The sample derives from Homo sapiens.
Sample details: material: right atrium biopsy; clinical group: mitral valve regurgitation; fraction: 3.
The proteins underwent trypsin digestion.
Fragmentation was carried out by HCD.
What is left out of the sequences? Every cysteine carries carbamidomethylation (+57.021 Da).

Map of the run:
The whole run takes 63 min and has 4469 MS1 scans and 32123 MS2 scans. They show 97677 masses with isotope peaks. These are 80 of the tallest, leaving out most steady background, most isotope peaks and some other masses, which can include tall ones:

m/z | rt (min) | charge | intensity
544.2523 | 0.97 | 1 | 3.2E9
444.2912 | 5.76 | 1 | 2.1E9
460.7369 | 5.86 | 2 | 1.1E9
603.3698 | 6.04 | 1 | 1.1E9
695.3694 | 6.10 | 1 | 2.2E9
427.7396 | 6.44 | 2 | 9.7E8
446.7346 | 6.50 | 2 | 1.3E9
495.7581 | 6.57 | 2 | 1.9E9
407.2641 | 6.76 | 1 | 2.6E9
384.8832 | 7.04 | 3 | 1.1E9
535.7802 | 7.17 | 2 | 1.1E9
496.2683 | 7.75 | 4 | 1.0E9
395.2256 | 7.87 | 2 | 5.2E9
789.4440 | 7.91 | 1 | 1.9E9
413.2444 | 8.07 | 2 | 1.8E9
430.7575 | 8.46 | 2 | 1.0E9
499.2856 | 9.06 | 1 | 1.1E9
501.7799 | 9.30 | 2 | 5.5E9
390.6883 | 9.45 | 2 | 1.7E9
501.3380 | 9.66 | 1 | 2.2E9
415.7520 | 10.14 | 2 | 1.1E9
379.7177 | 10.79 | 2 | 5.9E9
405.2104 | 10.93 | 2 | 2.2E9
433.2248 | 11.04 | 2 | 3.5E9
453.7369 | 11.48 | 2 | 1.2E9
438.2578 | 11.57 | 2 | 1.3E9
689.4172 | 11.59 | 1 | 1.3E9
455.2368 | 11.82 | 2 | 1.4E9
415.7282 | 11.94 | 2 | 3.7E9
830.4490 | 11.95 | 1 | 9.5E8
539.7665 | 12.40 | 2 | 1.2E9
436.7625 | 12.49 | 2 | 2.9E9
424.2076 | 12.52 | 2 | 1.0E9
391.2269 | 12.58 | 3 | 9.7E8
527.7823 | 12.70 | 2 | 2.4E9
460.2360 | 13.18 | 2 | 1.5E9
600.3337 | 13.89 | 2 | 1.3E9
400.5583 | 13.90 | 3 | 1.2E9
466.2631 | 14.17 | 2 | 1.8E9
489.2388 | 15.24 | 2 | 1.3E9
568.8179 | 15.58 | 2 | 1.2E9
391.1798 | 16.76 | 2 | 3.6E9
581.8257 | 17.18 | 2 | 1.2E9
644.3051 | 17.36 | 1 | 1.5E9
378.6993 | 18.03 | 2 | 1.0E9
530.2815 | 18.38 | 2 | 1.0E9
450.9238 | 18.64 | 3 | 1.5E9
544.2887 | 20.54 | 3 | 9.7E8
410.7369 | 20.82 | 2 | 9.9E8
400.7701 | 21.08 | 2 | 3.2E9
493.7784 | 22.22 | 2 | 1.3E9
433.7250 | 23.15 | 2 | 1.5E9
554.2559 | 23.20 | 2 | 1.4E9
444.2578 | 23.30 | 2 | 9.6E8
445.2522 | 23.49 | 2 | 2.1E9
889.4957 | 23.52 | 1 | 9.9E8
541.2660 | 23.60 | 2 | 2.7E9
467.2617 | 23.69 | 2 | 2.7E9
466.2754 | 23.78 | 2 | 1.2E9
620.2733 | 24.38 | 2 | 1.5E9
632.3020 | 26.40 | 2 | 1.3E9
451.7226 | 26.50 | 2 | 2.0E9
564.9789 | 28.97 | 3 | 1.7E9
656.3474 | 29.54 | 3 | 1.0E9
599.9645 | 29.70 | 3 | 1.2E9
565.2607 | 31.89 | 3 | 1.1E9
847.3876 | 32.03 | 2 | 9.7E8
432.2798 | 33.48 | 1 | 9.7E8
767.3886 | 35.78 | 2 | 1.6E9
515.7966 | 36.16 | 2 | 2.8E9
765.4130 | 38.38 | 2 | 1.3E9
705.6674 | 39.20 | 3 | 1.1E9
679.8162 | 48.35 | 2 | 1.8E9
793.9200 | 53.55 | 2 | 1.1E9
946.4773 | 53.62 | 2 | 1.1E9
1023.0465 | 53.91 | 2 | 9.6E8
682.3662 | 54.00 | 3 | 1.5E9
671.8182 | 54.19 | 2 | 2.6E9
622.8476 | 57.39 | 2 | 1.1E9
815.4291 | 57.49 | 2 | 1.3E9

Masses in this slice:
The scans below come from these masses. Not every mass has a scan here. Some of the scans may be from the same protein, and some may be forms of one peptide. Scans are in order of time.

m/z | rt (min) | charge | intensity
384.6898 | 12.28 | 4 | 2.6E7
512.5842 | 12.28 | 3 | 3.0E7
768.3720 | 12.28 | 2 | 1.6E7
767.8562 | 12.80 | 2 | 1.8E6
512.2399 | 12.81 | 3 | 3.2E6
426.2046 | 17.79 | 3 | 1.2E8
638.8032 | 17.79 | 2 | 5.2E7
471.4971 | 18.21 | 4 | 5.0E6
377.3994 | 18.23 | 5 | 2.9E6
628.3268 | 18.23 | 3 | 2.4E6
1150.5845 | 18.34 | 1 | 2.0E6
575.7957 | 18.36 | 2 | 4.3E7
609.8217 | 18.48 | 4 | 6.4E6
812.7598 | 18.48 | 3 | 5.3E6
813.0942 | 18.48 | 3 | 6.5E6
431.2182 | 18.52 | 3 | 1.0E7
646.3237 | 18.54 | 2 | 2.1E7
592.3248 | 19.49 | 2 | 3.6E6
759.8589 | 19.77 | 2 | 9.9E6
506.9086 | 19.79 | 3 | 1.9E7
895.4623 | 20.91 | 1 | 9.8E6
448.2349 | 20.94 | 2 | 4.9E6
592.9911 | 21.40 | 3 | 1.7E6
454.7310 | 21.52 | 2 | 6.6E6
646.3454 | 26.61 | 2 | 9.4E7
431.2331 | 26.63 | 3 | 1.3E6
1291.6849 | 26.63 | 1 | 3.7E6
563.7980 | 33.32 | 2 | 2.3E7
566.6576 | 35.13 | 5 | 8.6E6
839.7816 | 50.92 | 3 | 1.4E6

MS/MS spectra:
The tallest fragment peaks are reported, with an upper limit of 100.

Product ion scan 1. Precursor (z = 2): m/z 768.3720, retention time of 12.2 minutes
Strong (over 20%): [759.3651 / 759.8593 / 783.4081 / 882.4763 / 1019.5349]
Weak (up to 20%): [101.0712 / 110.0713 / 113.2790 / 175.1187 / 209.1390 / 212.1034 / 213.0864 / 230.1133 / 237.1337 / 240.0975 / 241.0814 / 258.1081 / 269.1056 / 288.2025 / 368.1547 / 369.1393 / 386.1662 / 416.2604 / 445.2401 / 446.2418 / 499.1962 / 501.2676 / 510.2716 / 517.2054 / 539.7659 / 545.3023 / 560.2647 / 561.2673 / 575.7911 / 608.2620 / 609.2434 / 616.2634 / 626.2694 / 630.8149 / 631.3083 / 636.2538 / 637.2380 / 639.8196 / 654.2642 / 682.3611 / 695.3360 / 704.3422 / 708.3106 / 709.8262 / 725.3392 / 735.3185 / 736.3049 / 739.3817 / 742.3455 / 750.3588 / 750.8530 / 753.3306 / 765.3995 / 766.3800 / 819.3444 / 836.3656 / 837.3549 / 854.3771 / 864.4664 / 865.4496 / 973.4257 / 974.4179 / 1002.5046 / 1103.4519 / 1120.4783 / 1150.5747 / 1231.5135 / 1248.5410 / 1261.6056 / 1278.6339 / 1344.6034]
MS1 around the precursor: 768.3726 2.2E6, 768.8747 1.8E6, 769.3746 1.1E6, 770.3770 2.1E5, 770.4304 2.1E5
Proposed sequence: QEQMHVTHEQIR - 99%
From: Titin (TTN, Q8WZ42)
Explained peaks:
101.07,a1
110.07,imm. H
175.12,y1
209.14,internal HV-CO
230.11,a2
237.13,internal HV
240.10,b2-H2O
241.08,b2-NH3
258.11,b2
269.11,internal MH
288.20,y2
368.15,b3-H2O
369.14,b3-NH3
386.17,b3
416.26,y3
499.20,b4-H2O
501.27,y8-H2O++
510.27,y8++
517.21,b4
545.30,y4
575.79,y9++
616.26,b10-NH3++
626.27,a5
630.81,y10-H2O++
631.31,y10-NH3++
636.25,b5-H2O
637.24,b5-NH3
639.82,y10++
654.26,b5
682.36,y5
695.34,y11-H2O++
704.34,y11++
725.34,a6
735.32,b6-H2O
736.30,b6-NH3
753.33,b6
759.37,prec-H2O++
759.86,prec-NH3++
765.40,y6-H2O
766.38,y6-NH3
783.41,y6
836.37,b7-H2O
837.35,b7-NH3
854.38,b7
864.47,y7-H2O
865.45,y7-NH3
882.48,y7
973.43,b8-H2O
974.42,b8-NH3
1002.50,y8-NH3
1019.53,y8
1103.45,b9-NH3
1120.48,b9
1150.57,y9
1231.51,b10-NH3
1248.54,b10
1261.61,y10-NH3
1278.63,y10
1344.60,b11-NH3

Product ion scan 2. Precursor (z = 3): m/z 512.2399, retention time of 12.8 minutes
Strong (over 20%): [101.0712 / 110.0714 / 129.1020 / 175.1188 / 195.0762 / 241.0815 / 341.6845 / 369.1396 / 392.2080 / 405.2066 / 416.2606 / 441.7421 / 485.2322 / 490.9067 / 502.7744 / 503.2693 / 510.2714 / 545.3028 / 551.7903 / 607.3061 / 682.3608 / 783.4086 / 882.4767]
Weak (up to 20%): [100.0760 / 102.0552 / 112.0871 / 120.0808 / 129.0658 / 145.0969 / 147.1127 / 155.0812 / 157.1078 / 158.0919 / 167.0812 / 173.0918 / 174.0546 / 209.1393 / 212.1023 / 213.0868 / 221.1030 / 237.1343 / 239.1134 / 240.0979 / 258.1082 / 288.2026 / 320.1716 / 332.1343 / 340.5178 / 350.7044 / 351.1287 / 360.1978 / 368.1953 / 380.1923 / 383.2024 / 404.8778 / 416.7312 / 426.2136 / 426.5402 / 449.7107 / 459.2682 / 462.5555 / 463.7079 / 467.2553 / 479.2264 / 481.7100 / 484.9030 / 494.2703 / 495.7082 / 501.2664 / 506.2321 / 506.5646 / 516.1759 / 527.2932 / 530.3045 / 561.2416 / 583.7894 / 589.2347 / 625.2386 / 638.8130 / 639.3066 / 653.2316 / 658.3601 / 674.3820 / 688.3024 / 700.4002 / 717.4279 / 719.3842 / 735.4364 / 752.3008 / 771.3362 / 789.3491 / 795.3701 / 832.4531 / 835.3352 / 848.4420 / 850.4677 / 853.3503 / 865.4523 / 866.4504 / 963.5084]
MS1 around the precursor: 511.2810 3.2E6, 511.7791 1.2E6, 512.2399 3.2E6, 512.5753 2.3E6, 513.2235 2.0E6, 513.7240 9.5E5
Relative to scan 1, the neutral mass is about 1.03 Da lighter. Shared peaks include that scan's y1, y2, y3, y4, y5, y6, y7 and y8++. Shifted by that mass: scan 1's b4 to 516.18, b5 to 653.23, b6 to 752.30, b7 to 853.35.
Proposed sequence: (pyro)-QEQM(ox)HVTHEQIR - 99%
From: Titin (TTN, Q8WZ42)
Explained peaks:
101.07,imm. Q
102.06,imm. E
110.07,imm. H
112.09,imm. R-NH3
157.11,y1-H2O
158.09,y1-NH3
175.12,y1
209.14,internal HV-CO
213.09,a2
221.10,internal TH-H2O
237.13,internal HV
239.11,internal TH
240.10,internal EQ-H2O
241.08,b2
258.11,internal EQ
288.20,y2
341.68,y5++
351.13,b3-H2O
369.14,b3
383.20,y6-H2O++
392.21,y6++
416.26,y3
441.74,y7++
490.91,prec-CH4SO+++
495.71,b8++
501.27,y8-H2O++
506.23,prec-H2O+++
506.56,prec-NH3+++
510.27,y8++
516.18,b4
527.29,y4-H2O
545.30,y4
551.79,y9-CH4SO++
583.79,y9++
589.23,b5-CH4SO
625.24,a5
638.81,y10-H2O++
639.31,y10-NH3++
653.23,b5
682.36,y5
688.30,b6-CH4SO
752.30,b6
783.41,y6
789.35,b7-CH4SO
835.34,b7-H2O
853.35,b7
865.45,y7-NH3
882.48,y7

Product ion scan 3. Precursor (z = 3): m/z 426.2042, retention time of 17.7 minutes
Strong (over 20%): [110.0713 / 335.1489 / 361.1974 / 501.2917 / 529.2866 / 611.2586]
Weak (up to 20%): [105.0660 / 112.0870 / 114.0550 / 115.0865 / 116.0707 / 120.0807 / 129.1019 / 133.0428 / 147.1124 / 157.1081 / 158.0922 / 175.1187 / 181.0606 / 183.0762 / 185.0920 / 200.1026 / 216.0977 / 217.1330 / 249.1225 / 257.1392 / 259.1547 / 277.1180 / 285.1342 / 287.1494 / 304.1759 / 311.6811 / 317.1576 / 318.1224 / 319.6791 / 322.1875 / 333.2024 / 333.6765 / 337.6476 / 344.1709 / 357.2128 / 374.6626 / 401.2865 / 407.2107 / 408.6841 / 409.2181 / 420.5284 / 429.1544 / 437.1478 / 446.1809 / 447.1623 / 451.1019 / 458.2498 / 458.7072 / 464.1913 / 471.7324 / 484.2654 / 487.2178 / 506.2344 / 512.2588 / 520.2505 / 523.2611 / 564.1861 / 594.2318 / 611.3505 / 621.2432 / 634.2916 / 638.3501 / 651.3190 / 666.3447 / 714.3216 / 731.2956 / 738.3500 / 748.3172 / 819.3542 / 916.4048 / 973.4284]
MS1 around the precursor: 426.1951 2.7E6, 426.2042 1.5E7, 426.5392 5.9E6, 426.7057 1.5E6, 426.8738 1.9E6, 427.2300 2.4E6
Proposed sequence: RFGPAHFECR - 99%
From: Titin (TTN, Q8WZ42)
Explained peaks:
110.07,imm. H
112.09,imm. R-NH3
120.08,imm. F
133.04,imm. C(cam)
157.11,y1-H2O
158.09,y1-NH3
175.12,y1
249.12,internal FE-CO
257.14,internal HF-CO
277.12,internal FE
285.13,internal HF
287.15,b2-NH3
304.18,b2
318.12,y2-NH3
333.20,a3
333.68,b6++
335.15,y2
344.17,b3-NH3
361.20,b3
374.66,y5++
407.21,b7++
420.53,prec-NH3+++
437.15,internal FEC
446.18,y3-H2O
447.16,y3-NH3
458.25,b4
458.71,y7++
464.19,y3
471.73,b8++
487.22,y8++
501.29,a5
512.26,b5-NH3
529.29,b5
594.23,y4-NH3
611.26,y4
638.35,a6
666.34,b6
731.30,y5-NH3
748.32,y5
819.35,y6
916.40,y7
973.43,y8

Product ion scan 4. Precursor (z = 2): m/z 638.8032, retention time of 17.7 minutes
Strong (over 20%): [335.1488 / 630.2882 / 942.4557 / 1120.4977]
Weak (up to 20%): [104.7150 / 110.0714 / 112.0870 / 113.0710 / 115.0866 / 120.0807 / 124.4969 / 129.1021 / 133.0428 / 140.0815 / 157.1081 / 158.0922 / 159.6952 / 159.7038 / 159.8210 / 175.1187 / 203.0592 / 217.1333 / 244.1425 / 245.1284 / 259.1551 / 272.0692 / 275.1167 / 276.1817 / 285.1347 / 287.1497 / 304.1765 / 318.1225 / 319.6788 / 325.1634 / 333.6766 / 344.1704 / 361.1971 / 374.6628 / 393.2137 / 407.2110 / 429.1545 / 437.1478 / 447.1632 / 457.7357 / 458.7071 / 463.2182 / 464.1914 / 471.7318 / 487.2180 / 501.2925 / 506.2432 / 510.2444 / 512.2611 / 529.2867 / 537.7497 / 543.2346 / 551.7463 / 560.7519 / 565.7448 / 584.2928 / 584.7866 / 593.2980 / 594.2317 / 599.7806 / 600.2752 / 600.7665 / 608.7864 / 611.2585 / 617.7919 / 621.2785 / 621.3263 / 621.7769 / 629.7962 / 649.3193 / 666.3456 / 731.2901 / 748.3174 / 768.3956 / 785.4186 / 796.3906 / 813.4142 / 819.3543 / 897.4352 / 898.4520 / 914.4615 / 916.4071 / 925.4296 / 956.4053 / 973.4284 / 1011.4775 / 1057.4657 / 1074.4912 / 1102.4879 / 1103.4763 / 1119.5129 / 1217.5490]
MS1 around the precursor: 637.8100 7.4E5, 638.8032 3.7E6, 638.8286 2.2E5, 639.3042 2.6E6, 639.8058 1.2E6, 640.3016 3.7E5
Same neutral mass as scan 3, in a different charge state and at about the same time. Recurring here: that scan's y4, y5, y5++, y6, y7, y7++, y8 and y8++.
Proposed sequence: RFGPAHFECR - 99%
From: Titin (TTN, Q8WZ42)
Explained peaks:
110.07,imm. H
112.09,imm. R-NH3
120.08,imm. F
133.04,imm. C(cam)
157.11,y1-H2O
158.09,y1-NH3
175.12,y1
276.18,a2
285.13,internal HF
287.15,b2-NH3
304.18,b2
318.12,y2-NH3
325.16,b6-NH3++
333.68,b6++
335.15,y2
344.17,b3-NH3
361.20,b3
374.66,y5++
407.21,b7++
437.15,internal FEC
447.16,y3-NH3
458.71,y7++
463.22,b8-NH3++
464.19,y3
471.73,b8++
487.22,y8++
501.29,a5
512.26,b5-NH3
529.29,b5
543.23,b9-NH3++
551.75,b9++
560.75,y9++
594.23,y4-NH3
611.26,y4
629.80,prec-H2O++
630.29,prec-NH3++
649.32,b6-NH3
666.35,b6
731.29,y5-NH3
748.32,y5
785.42,a7
796.39,b7-NH3
813.41,b7
819.35,y6
914.46,a8
916.41,y7
925.43,b8-NH3
942.46,b8
956.41,y8-NH3
973.43,y8
1074.49,a9
1102.49,b9
1103.48,y9-NH3
1120.50,y9

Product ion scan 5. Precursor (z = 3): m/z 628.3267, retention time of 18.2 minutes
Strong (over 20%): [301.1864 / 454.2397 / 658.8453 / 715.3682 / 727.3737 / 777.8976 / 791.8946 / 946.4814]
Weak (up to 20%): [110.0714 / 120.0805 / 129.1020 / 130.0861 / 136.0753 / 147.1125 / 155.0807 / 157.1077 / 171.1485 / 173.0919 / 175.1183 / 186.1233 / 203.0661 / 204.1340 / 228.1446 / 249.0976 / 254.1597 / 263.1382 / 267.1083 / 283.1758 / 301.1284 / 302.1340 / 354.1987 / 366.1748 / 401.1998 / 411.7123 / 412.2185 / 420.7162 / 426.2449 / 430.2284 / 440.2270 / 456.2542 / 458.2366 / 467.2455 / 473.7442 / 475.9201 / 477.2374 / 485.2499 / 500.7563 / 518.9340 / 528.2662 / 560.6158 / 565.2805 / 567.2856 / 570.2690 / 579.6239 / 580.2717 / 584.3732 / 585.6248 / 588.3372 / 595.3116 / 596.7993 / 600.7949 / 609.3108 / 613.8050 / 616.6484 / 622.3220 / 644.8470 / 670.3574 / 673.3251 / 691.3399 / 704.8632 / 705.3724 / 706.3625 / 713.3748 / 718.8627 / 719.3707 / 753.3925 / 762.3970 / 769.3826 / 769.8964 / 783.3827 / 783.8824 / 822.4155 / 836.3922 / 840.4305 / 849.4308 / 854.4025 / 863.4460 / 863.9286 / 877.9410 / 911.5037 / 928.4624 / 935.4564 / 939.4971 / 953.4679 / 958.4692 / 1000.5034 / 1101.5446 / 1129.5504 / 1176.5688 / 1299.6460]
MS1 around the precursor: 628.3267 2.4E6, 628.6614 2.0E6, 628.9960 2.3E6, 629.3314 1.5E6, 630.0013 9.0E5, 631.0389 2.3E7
Proposed sequence: RAPEPRPEFHVHEPGK - 99%
From: Titin (TTN, Q8WZ42)
Explained peaks:
110.07,imm. H
120.08,imm. F
129.10,y1-H2O
130.09,y1-NH3
147.11,y1
155.08,internal PG
186.12,y2-H2O
204.13,y2
228.14,b2
249.10,internal HE-H2O
254.16,internal PR
267.11,internal HE
283.18,y3-H2O
301.19,y3
354.20,b6++
366.17,internal VHE
412.22,y4-H2O
426.24,a4
430.23,y4
454.24,b4
467.25,b8++
567.29,y5
600.79,b10-NH3++
609.31,b10++
622.32,prec-H2O+++
658.85,b11++
706.36,y12-H2O++
715.37,y12++
718.86,b12-NH3++
719.37,b12-NH3++ 13C
727.37,b12++
783.38,b13-NH3++
783.88,b13-NH3++ 13C
791.89,b13++
863.93,y15++
1176.57,y10
1299.65,b11-NH3

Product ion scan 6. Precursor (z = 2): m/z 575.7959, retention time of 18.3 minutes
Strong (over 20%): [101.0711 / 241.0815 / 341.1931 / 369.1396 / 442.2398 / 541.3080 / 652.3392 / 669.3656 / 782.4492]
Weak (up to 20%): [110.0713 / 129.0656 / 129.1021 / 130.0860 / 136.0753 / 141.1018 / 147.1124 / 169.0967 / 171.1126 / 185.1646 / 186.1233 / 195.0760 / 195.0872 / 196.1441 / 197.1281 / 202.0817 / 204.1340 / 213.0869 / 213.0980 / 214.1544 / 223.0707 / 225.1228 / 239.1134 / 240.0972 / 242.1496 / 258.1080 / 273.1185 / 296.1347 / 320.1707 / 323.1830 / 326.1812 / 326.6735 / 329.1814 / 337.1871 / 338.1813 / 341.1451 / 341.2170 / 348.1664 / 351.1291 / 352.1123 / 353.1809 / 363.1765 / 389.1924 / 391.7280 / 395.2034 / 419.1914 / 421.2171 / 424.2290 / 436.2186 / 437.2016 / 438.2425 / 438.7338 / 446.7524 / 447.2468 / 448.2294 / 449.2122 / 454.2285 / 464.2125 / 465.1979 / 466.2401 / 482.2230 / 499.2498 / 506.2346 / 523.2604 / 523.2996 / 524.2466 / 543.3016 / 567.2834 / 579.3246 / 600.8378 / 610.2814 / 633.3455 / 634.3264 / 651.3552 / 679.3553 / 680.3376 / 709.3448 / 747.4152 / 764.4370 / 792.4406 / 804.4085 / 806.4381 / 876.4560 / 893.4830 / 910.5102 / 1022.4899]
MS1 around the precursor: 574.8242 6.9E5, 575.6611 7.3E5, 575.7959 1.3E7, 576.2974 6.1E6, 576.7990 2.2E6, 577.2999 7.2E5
Proposed sequence: (pyro)-QEQIQVTHGK - 99%
From: Titin (TTN, Q8WZ42)
Explained peaks:
101.07,imm. Q
110.07,imm. H
129.10,y1-H2O
130.09,y1-NH3
147.11,y1
186.12,y2-H2O
195.09,internal HG
204.13,y2
213.09,a2
214.15,internal QI-CO
223.07,b2-H2O
239.11,internal TH
240.10,internal EQ-H2O
241.08,b2
242.15,internal QI
258.11,internal EQ
296.13,internal THG
320.17,internal VTH-H2O
323.18,y3-H2O
326.18,y6-H2O++
326.67,y6-NH3++
329.18,internal QVT
338.18,internal VTH
341.15,a3
341.19,y3
341.22,internal IQV
351.13,b3-H2O
352.11,b3-NH3
369.14,b3
391.73,y7++
395.20,internal VTHG
424.23,y4-H2O
442.24,y4
446.75,y8-H2O++
447.25,y8-NH3++
454.23,a4
464.21,b4-H2O
465.20,b4-NH3
466.24,internal QVTH
482.22,b4
499.25,internal EQIQ
523.30,y5-H2O
541.31,y5
567.28,prec-NH3++
610.28,b5
651.36,y6-H2O
652.34,y6-NH3
669.37,y6
709.34,b6
764.44,y7-H2O
782.45,y7
893.48,y8-NH3
910.51,y8

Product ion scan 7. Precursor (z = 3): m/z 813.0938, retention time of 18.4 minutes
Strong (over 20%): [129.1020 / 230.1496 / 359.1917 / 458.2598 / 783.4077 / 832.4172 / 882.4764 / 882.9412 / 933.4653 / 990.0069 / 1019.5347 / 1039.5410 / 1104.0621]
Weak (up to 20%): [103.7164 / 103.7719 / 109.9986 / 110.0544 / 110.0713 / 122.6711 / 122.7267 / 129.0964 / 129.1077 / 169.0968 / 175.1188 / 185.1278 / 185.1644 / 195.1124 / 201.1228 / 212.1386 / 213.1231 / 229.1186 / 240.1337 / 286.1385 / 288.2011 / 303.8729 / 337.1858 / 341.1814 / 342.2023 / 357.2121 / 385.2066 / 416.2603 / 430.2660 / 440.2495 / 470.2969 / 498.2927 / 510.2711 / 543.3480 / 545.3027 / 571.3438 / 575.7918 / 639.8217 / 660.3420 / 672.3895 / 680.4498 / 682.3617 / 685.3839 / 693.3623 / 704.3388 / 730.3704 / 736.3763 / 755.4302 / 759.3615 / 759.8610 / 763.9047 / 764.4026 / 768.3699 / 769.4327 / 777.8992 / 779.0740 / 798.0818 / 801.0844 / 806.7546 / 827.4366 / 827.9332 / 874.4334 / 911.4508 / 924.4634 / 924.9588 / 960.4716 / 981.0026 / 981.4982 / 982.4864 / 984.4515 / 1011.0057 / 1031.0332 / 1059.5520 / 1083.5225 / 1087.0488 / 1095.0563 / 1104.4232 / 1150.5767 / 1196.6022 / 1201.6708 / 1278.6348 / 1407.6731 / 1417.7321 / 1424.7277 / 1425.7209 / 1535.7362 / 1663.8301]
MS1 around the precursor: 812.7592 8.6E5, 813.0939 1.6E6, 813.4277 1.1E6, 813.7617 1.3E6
Proposed sequence: TKEVITTKQEQMHVTHEQIR picked at isotope +1 - 99%
From: Titin (TTN, Q8WZ42)
Explained peaks:
110.07,imm. H
175.12,y1
201.12,internal VT
212.14,b2-H2O
213.12,b2-NH3
229.12,internal EV
230.15,b2
288.20,y2
341.18,b3-H2O
342.20,internal EVI
357.21,internal KEV
359.19,b3
416.26,y3
430.27,a4
440.25,b4-H2O
458.26,b4
470.30,internal KEVI
510.27,y8++
543.35,a5
545.30,y4
571.34,b5
575.79,y9++
639.82,y10++
672.39,b6
682.36,y5
693.36,y17+++
704.34,y11++
736.38,y18+++
755.43,b7-H2O
759.36,y12-H2O++
759.86,y12-NH3++
768.37,y12++
777.90,b13++
779.07,y19+++
783.41,y6
806.75,prec-H2O+++
827.44,b14++
827.93,b14++ 13C
832.42,y13++
874.43,y14-NH3++
882.48,y7
882.94,y14++
924.46,y15-H2O++
924.96,y15-NH3++
933.47,y15++
981.00,y16-H2O++
981.50,y16-NH3++
990.01,y16++
1011.01,b17++
1019.53,y8
1031.03,y17-NH3++
1039.54,y17++
1095.06,y18-H2O++
1104.06,y18++
1150.58,y9
1278.63,y10
1407.67,y11
1417.73,b12
1535.74,y12
1663.83,y13

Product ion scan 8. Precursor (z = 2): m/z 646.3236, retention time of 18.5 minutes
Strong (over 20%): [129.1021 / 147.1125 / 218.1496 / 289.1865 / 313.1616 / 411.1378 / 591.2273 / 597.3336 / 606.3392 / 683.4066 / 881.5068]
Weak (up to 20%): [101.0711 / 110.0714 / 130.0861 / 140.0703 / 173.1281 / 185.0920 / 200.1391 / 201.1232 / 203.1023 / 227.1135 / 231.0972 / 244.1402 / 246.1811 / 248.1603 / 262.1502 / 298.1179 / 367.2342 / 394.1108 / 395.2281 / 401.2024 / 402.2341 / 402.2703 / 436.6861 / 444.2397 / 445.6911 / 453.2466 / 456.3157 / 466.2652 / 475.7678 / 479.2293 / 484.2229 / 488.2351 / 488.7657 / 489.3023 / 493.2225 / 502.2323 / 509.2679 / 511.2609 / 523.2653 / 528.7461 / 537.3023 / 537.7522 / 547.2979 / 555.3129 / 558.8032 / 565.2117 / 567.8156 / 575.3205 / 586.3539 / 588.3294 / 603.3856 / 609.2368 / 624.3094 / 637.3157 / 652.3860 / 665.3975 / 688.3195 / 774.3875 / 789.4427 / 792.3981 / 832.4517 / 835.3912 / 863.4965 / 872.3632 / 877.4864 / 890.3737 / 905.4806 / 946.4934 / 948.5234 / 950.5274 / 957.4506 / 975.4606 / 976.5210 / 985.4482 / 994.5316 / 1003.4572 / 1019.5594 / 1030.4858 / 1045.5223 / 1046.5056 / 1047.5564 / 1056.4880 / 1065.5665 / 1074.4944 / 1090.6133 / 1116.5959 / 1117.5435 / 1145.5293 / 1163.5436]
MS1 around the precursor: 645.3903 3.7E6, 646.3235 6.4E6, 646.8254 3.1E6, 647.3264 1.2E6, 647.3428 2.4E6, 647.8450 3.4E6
Proposed sequence: SRS(ph)PTPPSIAAK - 99%
From: Titin (TTN, Q8WZ42)
Explained peaks:
129.10,y1-H2O
130.09,y1-NH3
147.11,y1
185.09,internal PS
200.14,y2-H2O
201.12,y2-NH3
218.15,y2
227.11,b2-NH3
244.14,b2
289.19,y3
313.16,b3-H3PO4
394.11,b3-NH3
395.23,internal PPSI
402.27,y4
411.14,b3
436.69,b8-H2O++
445.69,b8++
453.25,b9-H3PO4++
466.27,internal PPSIA
475.77,y10-H3PO4++
488.77,b10-H3PO4++
489.30,y5
493.22,b9-H2O++
502.23,b9++
511.26,b5-H3PO4
528.75,b10-H2O++
537.30,internal PPSIAA
537.75,b10++
586.35,y6
591.23,b5-H2O
597.33,prec-H3PO4++
609.24,b5
637.32,prec-H2O++
665.40,y7-H2O
683.41,y7
792.40,b8-H3PO4
863.50,y9-H2O
872.36,b8-H2O
881.51,y9
890.37,b8
905.48,b9-H3PO4
950.53,y10-H3PO4
975.46,a9
976.52,b10-H3PO4
985.45,b9-H2O
1003.46,b9
1030.49,y10-H2O
1046.51,a10
1047.56,b11-H3PO4
1056.49,b10-H2O
1074.49,b10
1117.54,a11
1145.53,b11

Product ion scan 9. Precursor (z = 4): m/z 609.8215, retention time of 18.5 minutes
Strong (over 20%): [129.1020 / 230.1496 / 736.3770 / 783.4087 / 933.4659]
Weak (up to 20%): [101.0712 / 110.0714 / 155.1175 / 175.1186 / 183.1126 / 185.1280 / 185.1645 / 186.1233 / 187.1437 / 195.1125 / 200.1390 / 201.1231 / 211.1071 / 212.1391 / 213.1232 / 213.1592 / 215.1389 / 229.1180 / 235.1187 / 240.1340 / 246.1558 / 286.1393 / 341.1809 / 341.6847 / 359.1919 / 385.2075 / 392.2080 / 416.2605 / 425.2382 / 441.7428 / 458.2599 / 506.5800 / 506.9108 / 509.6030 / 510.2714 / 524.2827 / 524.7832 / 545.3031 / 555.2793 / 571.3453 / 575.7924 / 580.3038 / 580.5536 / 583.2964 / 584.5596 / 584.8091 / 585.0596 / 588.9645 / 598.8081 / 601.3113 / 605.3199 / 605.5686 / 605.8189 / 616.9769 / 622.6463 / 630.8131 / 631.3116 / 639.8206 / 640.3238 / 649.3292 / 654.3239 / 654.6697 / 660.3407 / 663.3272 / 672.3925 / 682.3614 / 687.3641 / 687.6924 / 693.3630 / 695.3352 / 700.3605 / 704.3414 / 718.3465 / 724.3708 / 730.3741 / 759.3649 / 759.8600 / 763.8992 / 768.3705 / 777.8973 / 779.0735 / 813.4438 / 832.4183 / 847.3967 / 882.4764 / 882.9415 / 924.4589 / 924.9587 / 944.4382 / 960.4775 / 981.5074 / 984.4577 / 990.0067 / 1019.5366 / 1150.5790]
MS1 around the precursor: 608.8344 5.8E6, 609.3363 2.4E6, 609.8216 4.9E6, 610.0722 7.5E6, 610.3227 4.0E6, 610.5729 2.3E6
Against scan 1, the neutral mass is about 900.53 Da heavier. The peaks in common include scan 1's y6, y7, y8, y8++, y9, y9++, y10++ and y11++.
Proposed sequence: TKEVITTKQEQMHVTHEQIR - 99%
From: Titin (TTN, Q8WZ42)
Explained peaks:
101.07,imm. Q
110.07,imm. H
175.12,y1
183.11,internal VT-H2O
185.16,internal VI-CO
187.14,internal IT-CO
201.12,internal VT
211.11,internal EV-H2O
212.14,b2-H2O
213.12,b2-NH3
213.16,internal VI
215.14,internal IT
229.12,internal EV
230.15,b2
341.18,b3-H2O
341.68,y5++
359.19,b3
392.21,y6++
416.26,y3
441.74,y7++
458.26,b4
510.27,y8++
545.30,y4
555.28,y13+++
571.35,b5
575.79,y9++
584.56,y19++++
584.81,y19++++ 13C
585.06,y19++++ 13C2
588.96,y14+++
605.32,prec-H2O++++
605.57,prec-NH3++++
605.82,prec-NH3++++ 13C
622.65,y15+++
630.81,y10-H2O++
631.31,y10-NH3++
639.82,y10++
640.32,y10++ 13C
660.34,y16+++
672.39,b6
682.36,y5
693.36,y17+++
695.34,y11-H2O++
700.36,b12-H2O++
704.34,y11++
736.38,y18+++
759.36,y12-H2O++
759.86,y12-NH3++
768.37,y12++
777.90,b13++
779.07,y19+++
783.41,y6
832.42,y13++
882.48,y7
882.94,y14++
924.46,y15-H2O++
924.96,y15-NH3++
933.47,y15++
990.01,y16++
1019.54,y8
1150.58,y9

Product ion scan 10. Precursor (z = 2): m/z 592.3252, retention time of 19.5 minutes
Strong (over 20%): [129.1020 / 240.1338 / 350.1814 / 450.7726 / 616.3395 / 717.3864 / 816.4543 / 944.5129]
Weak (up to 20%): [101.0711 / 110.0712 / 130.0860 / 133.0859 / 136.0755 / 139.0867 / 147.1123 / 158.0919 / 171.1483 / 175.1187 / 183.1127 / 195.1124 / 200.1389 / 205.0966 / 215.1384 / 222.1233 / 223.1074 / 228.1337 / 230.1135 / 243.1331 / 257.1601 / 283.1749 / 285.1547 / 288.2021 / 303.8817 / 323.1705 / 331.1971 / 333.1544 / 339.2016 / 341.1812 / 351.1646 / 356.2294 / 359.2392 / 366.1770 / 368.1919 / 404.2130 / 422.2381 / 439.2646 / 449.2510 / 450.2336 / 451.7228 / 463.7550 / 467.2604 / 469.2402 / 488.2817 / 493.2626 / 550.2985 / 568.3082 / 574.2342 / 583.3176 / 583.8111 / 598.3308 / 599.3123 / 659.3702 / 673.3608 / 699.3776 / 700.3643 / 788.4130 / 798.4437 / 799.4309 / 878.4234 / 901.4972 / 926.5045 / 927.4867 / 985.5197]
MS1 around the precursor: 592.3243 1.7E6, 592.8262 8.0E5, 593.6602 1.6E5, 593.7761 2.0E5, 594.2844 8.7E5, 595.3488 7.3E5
Proposed sequence: (pyro)-QKQVTQEAIR - 99%
From: Titin (TTN, Q8WZ42)
Explained peaks:
101.07,imm. Q
158.09,y1-NH3
175.12,y1
200.14,internal QV-CO
222.12,b2-H2O
223.11,b2-NH3
228.13,internal QV
230.11,internal TQ
240.13,b2
257.16,internal KQ
288.20,y2
350.18,b3-H2O
351.16,b3-NH3
356.23,internal KQV
359.24,y3
368.19,b3
439.26,a4
449.25,b4-H2O
450.23,b4-NH3
463.76,y8-H2O++
467.26,b4
488.28,y4
550.30,b5-H2O
568.31,b5
583.32,prec-H2O++
583.81,prec-NH3++
598.33,y5-H2O
599.31,y5-NH3
616.34,y5
699.38,y6-H2O
700.36,y6-NH3
717.39,y6
798.44,y7-H2O
799.43,y7-NH3
816.45,y7
926.50,y8-H2O
927.49,y8-NH3
944.51,y8

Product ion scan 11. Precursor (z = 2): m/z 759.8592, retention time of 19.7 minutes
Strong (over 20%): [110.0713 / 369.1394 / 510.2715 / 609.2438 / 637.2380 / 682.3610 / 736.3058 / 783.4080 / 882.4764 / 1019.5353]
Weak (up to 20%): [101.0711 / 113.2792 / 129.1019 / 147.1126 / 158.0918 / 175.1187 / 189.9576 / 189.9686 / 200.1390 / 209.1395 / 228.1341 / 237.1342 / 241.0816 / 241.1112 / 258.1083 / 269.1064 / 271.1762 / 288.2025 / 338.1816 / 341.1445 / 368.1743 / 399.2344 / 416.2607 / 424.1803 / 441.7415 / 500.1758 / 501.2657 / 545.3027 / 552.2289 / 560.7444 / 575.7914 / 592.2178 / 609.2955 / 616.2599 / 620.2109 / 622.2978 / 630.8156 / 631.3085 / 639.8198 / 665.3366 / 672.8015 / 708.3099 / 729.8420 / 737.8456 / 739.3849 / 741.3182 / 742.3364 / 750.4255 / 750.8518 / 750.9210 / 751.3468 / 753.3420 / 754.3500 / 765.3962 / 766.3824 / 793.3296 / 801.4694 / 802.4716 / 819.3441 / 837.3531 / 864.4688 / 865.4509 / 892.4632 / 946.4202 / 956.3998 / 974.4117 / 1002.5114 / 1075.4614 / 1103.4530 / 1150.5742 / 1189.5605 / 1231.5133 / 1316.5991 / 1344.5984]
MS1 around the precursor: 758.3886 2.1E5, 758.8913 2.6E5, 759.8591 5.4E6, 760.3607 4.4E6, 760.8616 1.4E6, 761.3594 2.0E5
Against scan 2, this peptide measures about 15.99 Da lighter. The peaks in common include scan 2's y2, y3, y4, y5, y6, y7, y7++ and y8++. Moved by the same mass, divided by the ion's charge: scan 2's b4 to 500.18, b5 to 637.24, b6 to 736.31, b7 to 837.35, y9++ to 575.79.
Proposed sequence: (pyro)-QEQMHVTHEQIR - 99%
From: Titin (TTN, Q8WZ42)
Explained peaks:
101.07,imm. Q
110.07,imm. H
158.09,y1-NH3
175.12,y1
209.14,internal HV-CO
237.13,internal HV
241.08,b2
241.11,internal MH-CO
258.11,internal EQ
269.11,internal MH
271.18,y2-NH3
288.20,y2
338.18,internal HVT
341.14,a3
368.17,internal MHV
369.14,b3
399.23,y3-NH3
416.26,y3
441.74,y7++
500.18,b4
501.27,y8-H2O++
510.27,y8++
545.30,y4
552.23,b9++
575.79,y9++
609.24,a5
616.26,b10++
620.21,b5-NH3
630.82,y10-H2O++
631.31,y10-NH3++
637.24,b5
639.82,y10++
665.34,y5-NH3
672.80,b11++
682.36,y5
708.31,a6
736.31,b6
750.85,prec-H2O++
751.35,prec-NH3++
765.40,y6-H2O
766.38,y6-NH3
783.41,y6
819.34,b7-H2O
837.35,b7
864.47,y7-H2O
865.45,y7-NH3
882.48,y7
946.42,a8
956.40,b8-H2O
974.41,b8
1002.51,y8-NH3
1019.54,y8
1075.46,a9
1103.45,b9
1150.57,y9
1231.51,b10
1316.60,a11
1344.60,b11

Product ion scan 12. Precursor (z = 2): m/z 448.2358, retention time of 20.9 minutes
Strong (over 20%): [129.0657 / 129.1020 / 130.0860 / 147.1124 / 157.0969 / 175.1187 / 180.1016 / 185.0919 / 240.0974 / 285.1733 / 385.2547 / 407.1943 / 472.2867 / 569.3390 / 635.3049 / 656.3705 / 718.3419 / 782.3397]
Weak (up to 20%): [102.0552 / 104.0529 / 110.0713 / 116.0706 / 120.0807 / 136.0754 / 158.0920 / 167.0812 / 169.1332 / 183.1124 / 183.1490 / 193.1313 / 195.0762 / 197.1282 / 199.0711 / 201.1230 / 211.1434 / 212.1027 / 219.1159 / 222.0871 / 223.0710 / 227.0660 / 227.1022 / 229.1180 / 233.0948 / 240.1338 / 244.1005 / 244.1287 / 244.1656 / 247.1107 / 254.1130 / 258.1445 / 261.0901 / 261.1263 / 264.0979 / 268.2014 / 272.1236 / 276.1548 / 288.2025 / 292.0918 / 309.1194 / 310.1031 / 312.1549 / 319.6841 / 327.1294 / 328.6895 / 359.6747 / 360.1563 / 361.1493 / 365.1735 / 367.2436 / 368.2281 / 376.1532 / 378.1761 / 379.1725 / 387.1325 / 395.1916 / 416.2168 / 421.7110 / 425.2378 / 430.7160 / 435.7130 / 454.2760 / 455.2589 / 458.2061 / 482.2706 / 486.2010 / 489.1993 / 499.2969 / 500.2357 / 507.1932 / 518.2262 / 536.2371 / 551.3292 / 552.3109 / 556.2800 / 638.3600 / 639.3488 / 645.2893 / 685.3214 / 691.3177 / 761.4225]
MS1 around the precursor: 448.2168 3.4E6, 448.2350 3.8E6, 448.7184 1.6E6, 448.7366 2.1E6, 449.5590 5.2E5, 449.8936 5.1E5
Proposed sequence: (pyro)-QQSPSPIR - 99%
From: Titin (TTN, Q8WZ42)
Explained peaks:
157.10,internal SP-CO
158.09,y1-NH3
167.08,internal SP-H2O
175.12,y1
183.15,internal PI-CO
185.09,internal SP
211.14,internal PI
212.10,a2
222.09,b2-H2O
223.07,b2-NH3
240.10,b2
254.11,internal SPS-H2O
272.12,internal SPS
285.17,y5++
288.20,y2
309.12,b3-H2O
310.10,b3-NH3
319.68,y6-H2O++
327.13,b3
328.69,y6++
367.24,y3-H2O
368.23,y3-NH3
385.25,y3
454.28,y4-H2O
455.26,y4-NH3
472.29,y4
551.33,y5-H2O
552.31,y5-NH3
569.34,y5
638.36,y6-H2O
639.35,y6-NH3
656.37,y6
Likely co-fragmented peptide: LM(ox)VEMEK (2+), giving y1 147.11, b2 261.13, y2 276.15, y3 407.19, y4 536.24, y5 635.30, y6 782.34

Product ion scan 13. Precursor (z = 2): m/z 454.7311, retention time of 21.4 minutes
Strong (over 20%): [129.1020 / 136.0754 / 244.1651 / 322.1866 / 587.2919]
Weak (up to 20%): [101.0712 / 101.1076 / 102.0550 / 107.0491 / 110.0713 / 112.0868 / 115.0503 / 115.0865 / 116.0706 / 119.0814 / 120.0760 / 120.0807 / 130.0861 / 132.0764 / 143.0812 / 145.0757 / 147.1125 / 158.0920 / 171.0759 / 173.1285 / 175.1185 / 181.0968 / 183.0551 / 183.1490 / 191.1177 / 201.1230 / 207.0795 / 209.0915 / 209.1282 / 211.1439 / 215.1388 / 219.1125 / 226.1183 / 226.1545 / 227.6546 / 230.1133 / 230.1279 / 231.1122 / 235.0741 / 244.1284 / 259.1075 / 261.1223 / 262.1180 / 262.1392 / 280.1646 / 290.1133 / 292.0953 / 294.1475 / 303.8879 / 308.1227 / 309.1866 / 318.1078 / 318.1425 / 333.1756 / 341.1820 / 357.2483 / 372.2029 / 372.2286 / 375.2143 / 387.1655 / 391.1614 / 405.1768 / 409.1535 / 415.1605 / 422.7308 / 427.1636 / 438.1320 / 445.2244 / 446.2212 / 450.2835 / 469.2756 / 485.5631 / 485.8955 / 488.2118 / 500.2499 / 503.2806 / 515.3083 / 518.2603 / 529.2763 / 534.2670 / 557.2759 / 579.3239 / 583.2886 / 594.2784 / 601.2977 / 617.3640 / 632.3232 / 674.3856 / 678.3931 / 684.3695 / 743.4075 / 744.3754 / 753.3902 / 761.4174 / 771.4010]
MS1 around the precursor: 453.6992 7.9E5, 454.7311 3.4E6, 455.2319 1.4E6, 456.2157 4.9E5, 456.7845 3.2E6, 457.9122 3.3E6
Proposed sequence: M(ox)SGYPLPK - 99%
From: Titin (TTN, Q8WZ42)
Explained peaks:
101.11,imm. K
129.10,y1-H2O
130.09,y1-NH3
136.08,imm. Y
147.11,y1
171.08,b2-CH4SO
207.08,a2
226.15,y2-H2O
227.65,y4++
235.07,b2
244.17,y2
290.11,internal SGY-H2O
292.10,b3
308.12,internal SGY
309.19,y5++
318.14,internal GYP
357.25,y3
372.20,y7-H2O++
391.16,b4-CH4SO
405.18,internal SGYP
422.73,prec-CH4SO++
446.22,prec-NH3++
488.21,b5-CH4SO
601.30,b6-CH4SO
617.36,y5
674.39,y6
743.41,y7-H2O
761.42,y7

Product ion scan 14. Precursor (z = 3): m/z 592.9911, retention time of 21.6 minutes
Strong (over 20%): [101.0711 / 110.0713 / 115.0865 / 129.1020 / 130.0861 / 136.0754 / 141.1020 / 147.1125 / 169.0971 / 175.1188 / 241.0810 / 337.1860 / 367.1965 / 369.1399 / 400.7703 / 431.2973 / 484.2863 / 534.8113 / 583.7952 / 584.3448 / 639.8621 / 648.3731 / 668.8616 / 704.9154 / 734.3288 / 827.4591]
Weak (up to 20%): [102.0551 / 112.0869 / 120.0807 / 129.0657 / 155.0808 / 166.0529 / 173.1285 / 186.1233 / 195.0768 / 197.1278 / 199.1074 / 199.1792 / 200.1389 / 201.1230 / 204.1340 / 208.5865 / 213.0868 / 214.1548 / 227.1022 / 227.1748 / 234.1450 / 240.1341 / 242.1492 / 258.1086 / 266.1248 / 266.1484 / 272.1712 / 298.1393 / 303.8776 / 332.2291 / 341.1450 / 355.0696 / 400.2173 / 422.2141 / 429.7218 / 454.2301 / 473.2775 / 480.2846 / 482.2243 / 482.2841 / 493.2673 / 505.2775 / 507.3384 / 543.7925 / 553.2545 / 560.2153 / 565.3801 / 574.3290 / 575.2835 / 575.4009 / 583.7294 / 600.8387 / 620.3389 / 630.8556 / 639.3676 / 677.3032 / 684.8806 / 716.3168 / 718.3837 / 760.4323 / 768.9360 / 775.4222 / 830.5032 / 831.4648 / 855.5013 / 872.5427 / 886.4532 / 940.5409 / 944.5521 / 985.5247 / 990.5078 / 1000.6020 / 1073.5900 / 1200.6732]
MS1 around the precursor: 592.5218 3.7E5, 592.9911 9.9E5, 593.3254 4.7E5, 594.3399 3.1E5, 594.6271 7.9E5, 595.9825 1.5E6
Compared with scan 6, this peptide measures about 626.37 Da heavier. The peaks in common include that scan's b2, b3, b4 and y1. Shifted by that mass, divided by the ion's charge: scan 6's y2 to 830.50 (y8 here), y7++ to 704.92 (y13++ here).
Proposed sequence: (pyro)-QEQIQVTHGKVDVGKK - 98%
From: Titin (TTN, Q8WZ42)
Explained peaks:
101.07,imm. Q
102.06,imm. E
110.07,imm. H
129.10,y1-H2O
130.09,y1-NH3
147.11,y1
213.09,a2
241.08,b2
332.23,y3
341.15,a3
369.14,b3
400.22,internal GKVD
431.30,y4
454.23,a4
482.22,b4
484.29,y9++
534.81,y10++
584.34,y11++
639.37,y12-H2O++
639.86,y12-NH3++
648.37,y12++
704.92,y13++
760.43,y14-NH3++
830.50,y8

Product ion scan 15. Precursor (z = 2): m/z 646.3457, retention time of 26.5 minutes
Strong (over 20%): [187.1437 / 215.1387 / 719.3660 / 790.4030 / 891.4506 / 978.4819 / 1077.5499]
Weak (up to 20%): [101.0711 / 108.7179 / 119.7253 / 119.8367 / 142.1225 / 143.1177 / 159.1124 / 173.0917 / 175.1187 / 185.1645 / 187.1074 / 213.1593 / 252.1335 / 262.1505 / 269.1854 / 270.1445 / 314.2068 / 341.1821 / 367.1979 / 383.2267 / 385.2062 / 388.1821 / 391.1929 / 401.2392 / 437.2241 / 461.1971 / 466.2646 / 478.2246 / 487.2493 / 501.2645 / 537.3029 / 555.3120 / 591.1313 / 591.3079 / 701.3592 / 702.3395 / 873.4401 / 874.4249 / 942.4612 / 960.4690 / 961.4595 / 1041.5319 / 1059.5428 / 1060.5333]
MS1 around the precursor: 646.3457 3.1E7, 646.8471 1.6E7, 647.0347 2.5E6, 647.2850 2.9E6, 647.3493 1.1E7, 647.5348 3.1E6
Proposed sequence: TIVSTAQISESR - 99%
From: Titin (TTN, Q8WZ42)
Explained peaks:
101.07,imm. Q
159.11,internal VS-CO
173.09,internal TA
175.12,y1
185.16,internal IV-CO
187.11,internal VS
187.14,a2
213.16,internal IV
215.14,b2
262.15,y2
314.21,b3
383.23,b4-H2O
388.18,internal STAQ
391.19,y3
401.24,b4
437.22,y8-H2O++
461.20,y4-NH3
478.22,y4
555.31,b6-H2O
591.31,y5
701.36,y6-H2O
702.34,y6-NH3
719.37,y6
790.40,y7
873.44,y8-H2O
874.42,y8-NH3
891.45,y8
960.47,y9-H2O
961.46,y9-NH3
978.48,y9
1059.54,y10-H2O
1060.53,y10-NH3
1077.55,y10

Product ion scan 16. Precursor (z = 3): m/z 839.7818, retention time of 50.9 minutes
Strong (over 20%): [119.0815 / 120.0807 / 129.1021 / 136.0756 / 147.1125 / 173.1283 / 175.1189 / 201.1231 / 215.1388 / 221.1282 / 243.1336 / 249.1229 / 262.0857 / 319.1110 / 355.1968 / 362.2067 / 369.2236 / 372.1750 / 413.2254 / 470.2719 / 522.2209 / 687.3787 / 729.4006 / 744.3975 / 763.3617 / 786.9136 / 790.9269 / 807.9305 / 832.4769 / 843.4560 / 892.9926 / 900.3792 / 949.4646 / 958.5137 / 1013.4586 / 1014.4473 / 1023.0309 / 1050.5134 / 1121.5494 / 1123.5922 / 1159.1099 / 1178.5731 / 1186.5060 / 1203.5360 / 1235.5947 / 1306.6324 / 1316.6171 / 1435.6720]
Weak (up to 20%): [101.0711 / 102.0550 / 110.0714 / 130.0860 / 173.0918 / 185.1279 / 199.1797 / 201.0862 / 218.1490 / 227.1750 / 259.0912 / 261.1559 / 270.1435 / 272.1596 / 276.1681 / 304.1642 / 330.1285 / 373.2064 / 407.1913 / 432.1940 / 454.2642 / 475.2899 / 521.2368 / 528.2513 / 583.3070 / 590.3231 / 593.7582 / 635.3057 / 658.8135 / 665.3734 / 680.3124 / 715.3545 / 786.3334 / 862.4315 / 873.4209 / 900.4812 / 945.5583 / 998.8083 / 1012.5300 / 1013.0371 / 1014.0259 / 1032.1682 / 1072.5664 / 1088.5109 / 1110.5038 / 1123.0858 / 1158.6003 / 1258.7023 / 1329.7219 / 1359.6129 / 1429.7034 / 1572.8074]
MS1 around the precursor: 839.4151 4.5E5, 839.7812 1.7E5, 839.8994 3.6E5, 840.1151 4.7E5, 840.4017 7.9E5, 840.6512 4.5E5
Proposed sequence: SIATVEMVIDGAAGQQLPHKTPPR picked at isotope +1 - 99%
From: Titin (TTN, Q8WZ42)
Explained peaks:
101.07,imm. Q
102.06,imm. E
110.07,imm. H
173.13,a2
175.12,y1
201.12,b2
272.16,b3
355.20,b4-H2O
369.22,y3
373.21,b4
454.26,b5-H2O
470.27,y4
583.31,b6-H2O
665.37,y12++
729.40,y14++
786.91,y15++
832.48,y7
843.46,y16++
892.99,y17++
945.56,y8
958.51,y18++
1014.03,y19-H2O++
1023.03,y19++
1072.57,y20++
1123.09,b22++
1123.59,b22++ 13C
1158.60,y22++
1159.11,y22++ 13C
1258.70,y11
1329.72,y12
1572.81,y15

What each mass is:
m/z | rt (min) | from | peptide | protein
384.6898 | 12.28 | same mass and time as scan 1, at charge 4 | QEQMHVTHEQIR | TTN
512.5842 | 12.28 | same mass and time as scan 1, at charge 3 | QEQMHVTHEQIR | TTN
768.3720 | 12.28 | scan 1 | QEQMHVTHEQIR | TTN
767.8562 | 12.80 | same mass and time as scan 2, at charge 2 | (pyro)-QEQM(ox)HVTHEQIR | TTN
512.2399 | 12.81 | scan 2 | (pyro)-QEQM(ox)HVTHEQIR | TTN
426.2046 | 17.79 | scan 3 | RFGPAHFECR | TTN
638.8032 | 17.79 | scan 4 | RFGPAHFECR | TTN
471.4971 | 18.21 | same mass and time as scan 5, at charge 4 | RAPEPRPEFHVHEPGK | TTN
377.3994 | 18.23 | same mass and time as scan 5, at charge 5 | RAPEPRPEFHVHEPGK | TTN
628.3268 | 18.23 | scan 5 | RAPEPRPEFHVHEPGK | TTN
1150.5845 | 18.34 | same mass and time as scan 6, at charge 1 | (pyro)-QEQIQVTHGK | TTN
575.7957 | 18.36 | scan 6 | (pyro)-QEQIQVTHGK | TTN
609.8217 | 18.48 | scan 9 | TKEVITTKQEQMHVTHEQIR | TTN
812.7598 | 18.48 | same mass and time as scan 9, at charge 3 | TKEVITTKQEQMHVTHEQIR | TTN
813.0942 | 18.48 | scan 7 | TKEVITTKQEQMHVTHEQIR picked at isotope +1 | TTN
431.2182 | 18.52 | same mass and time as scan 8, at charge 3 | SRS(ph)PTPPSIAAK | TTN
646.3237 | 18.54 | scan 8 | SRS(ph)PTPPSIAAK | TTN
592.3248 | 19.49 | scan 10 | (pyro)-QKQVTQEAIR | TTN
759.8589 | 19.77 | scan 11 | (pyro)-QEQMHVTHEQIR | TTN
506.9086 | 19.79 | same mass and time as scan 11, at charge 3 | (pyro)-QEQMHVTHEQIR | TTN
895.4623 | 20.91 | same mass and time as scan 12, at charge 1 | (pyro)-QQSPSPIR | TTN
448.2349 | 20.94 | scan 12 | (pyro)-QQSPSPIR | TTN
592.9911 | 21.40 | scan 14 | (pyro)-QEQIQVTHGKVDVGKK | TTN
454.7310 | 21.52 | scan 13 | M(ox)SGYPLPK | TTN
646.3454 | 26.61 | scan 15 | TIVSTAQISESR | TTN
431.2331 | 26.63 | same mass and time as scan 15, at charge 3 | TIVSTAQISESR | TTN
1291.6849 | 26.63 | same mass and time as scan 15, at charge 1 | TIVSTAQISESR | TTN
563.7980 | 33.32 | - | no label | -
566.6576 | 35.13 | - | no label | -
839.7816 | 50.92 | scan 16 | SIATVEMVIDGAAGQQLPHKTPPR picked at isotope +1 | TTN

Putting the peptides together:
- Scans 1, 2, 3, 4, 5, 6, 7, 8, 9, 10, 11, 12, 13, 14, 15 and 16: 12 peptides of Titin (TTN, Q8WZ42). These scans cover residues 206-217, 233-256, 263-274, 280-287, 495-514, 547-556, 683-698, 1314-1321, 1716-1725 and 1941-1956 of its 34350 residues.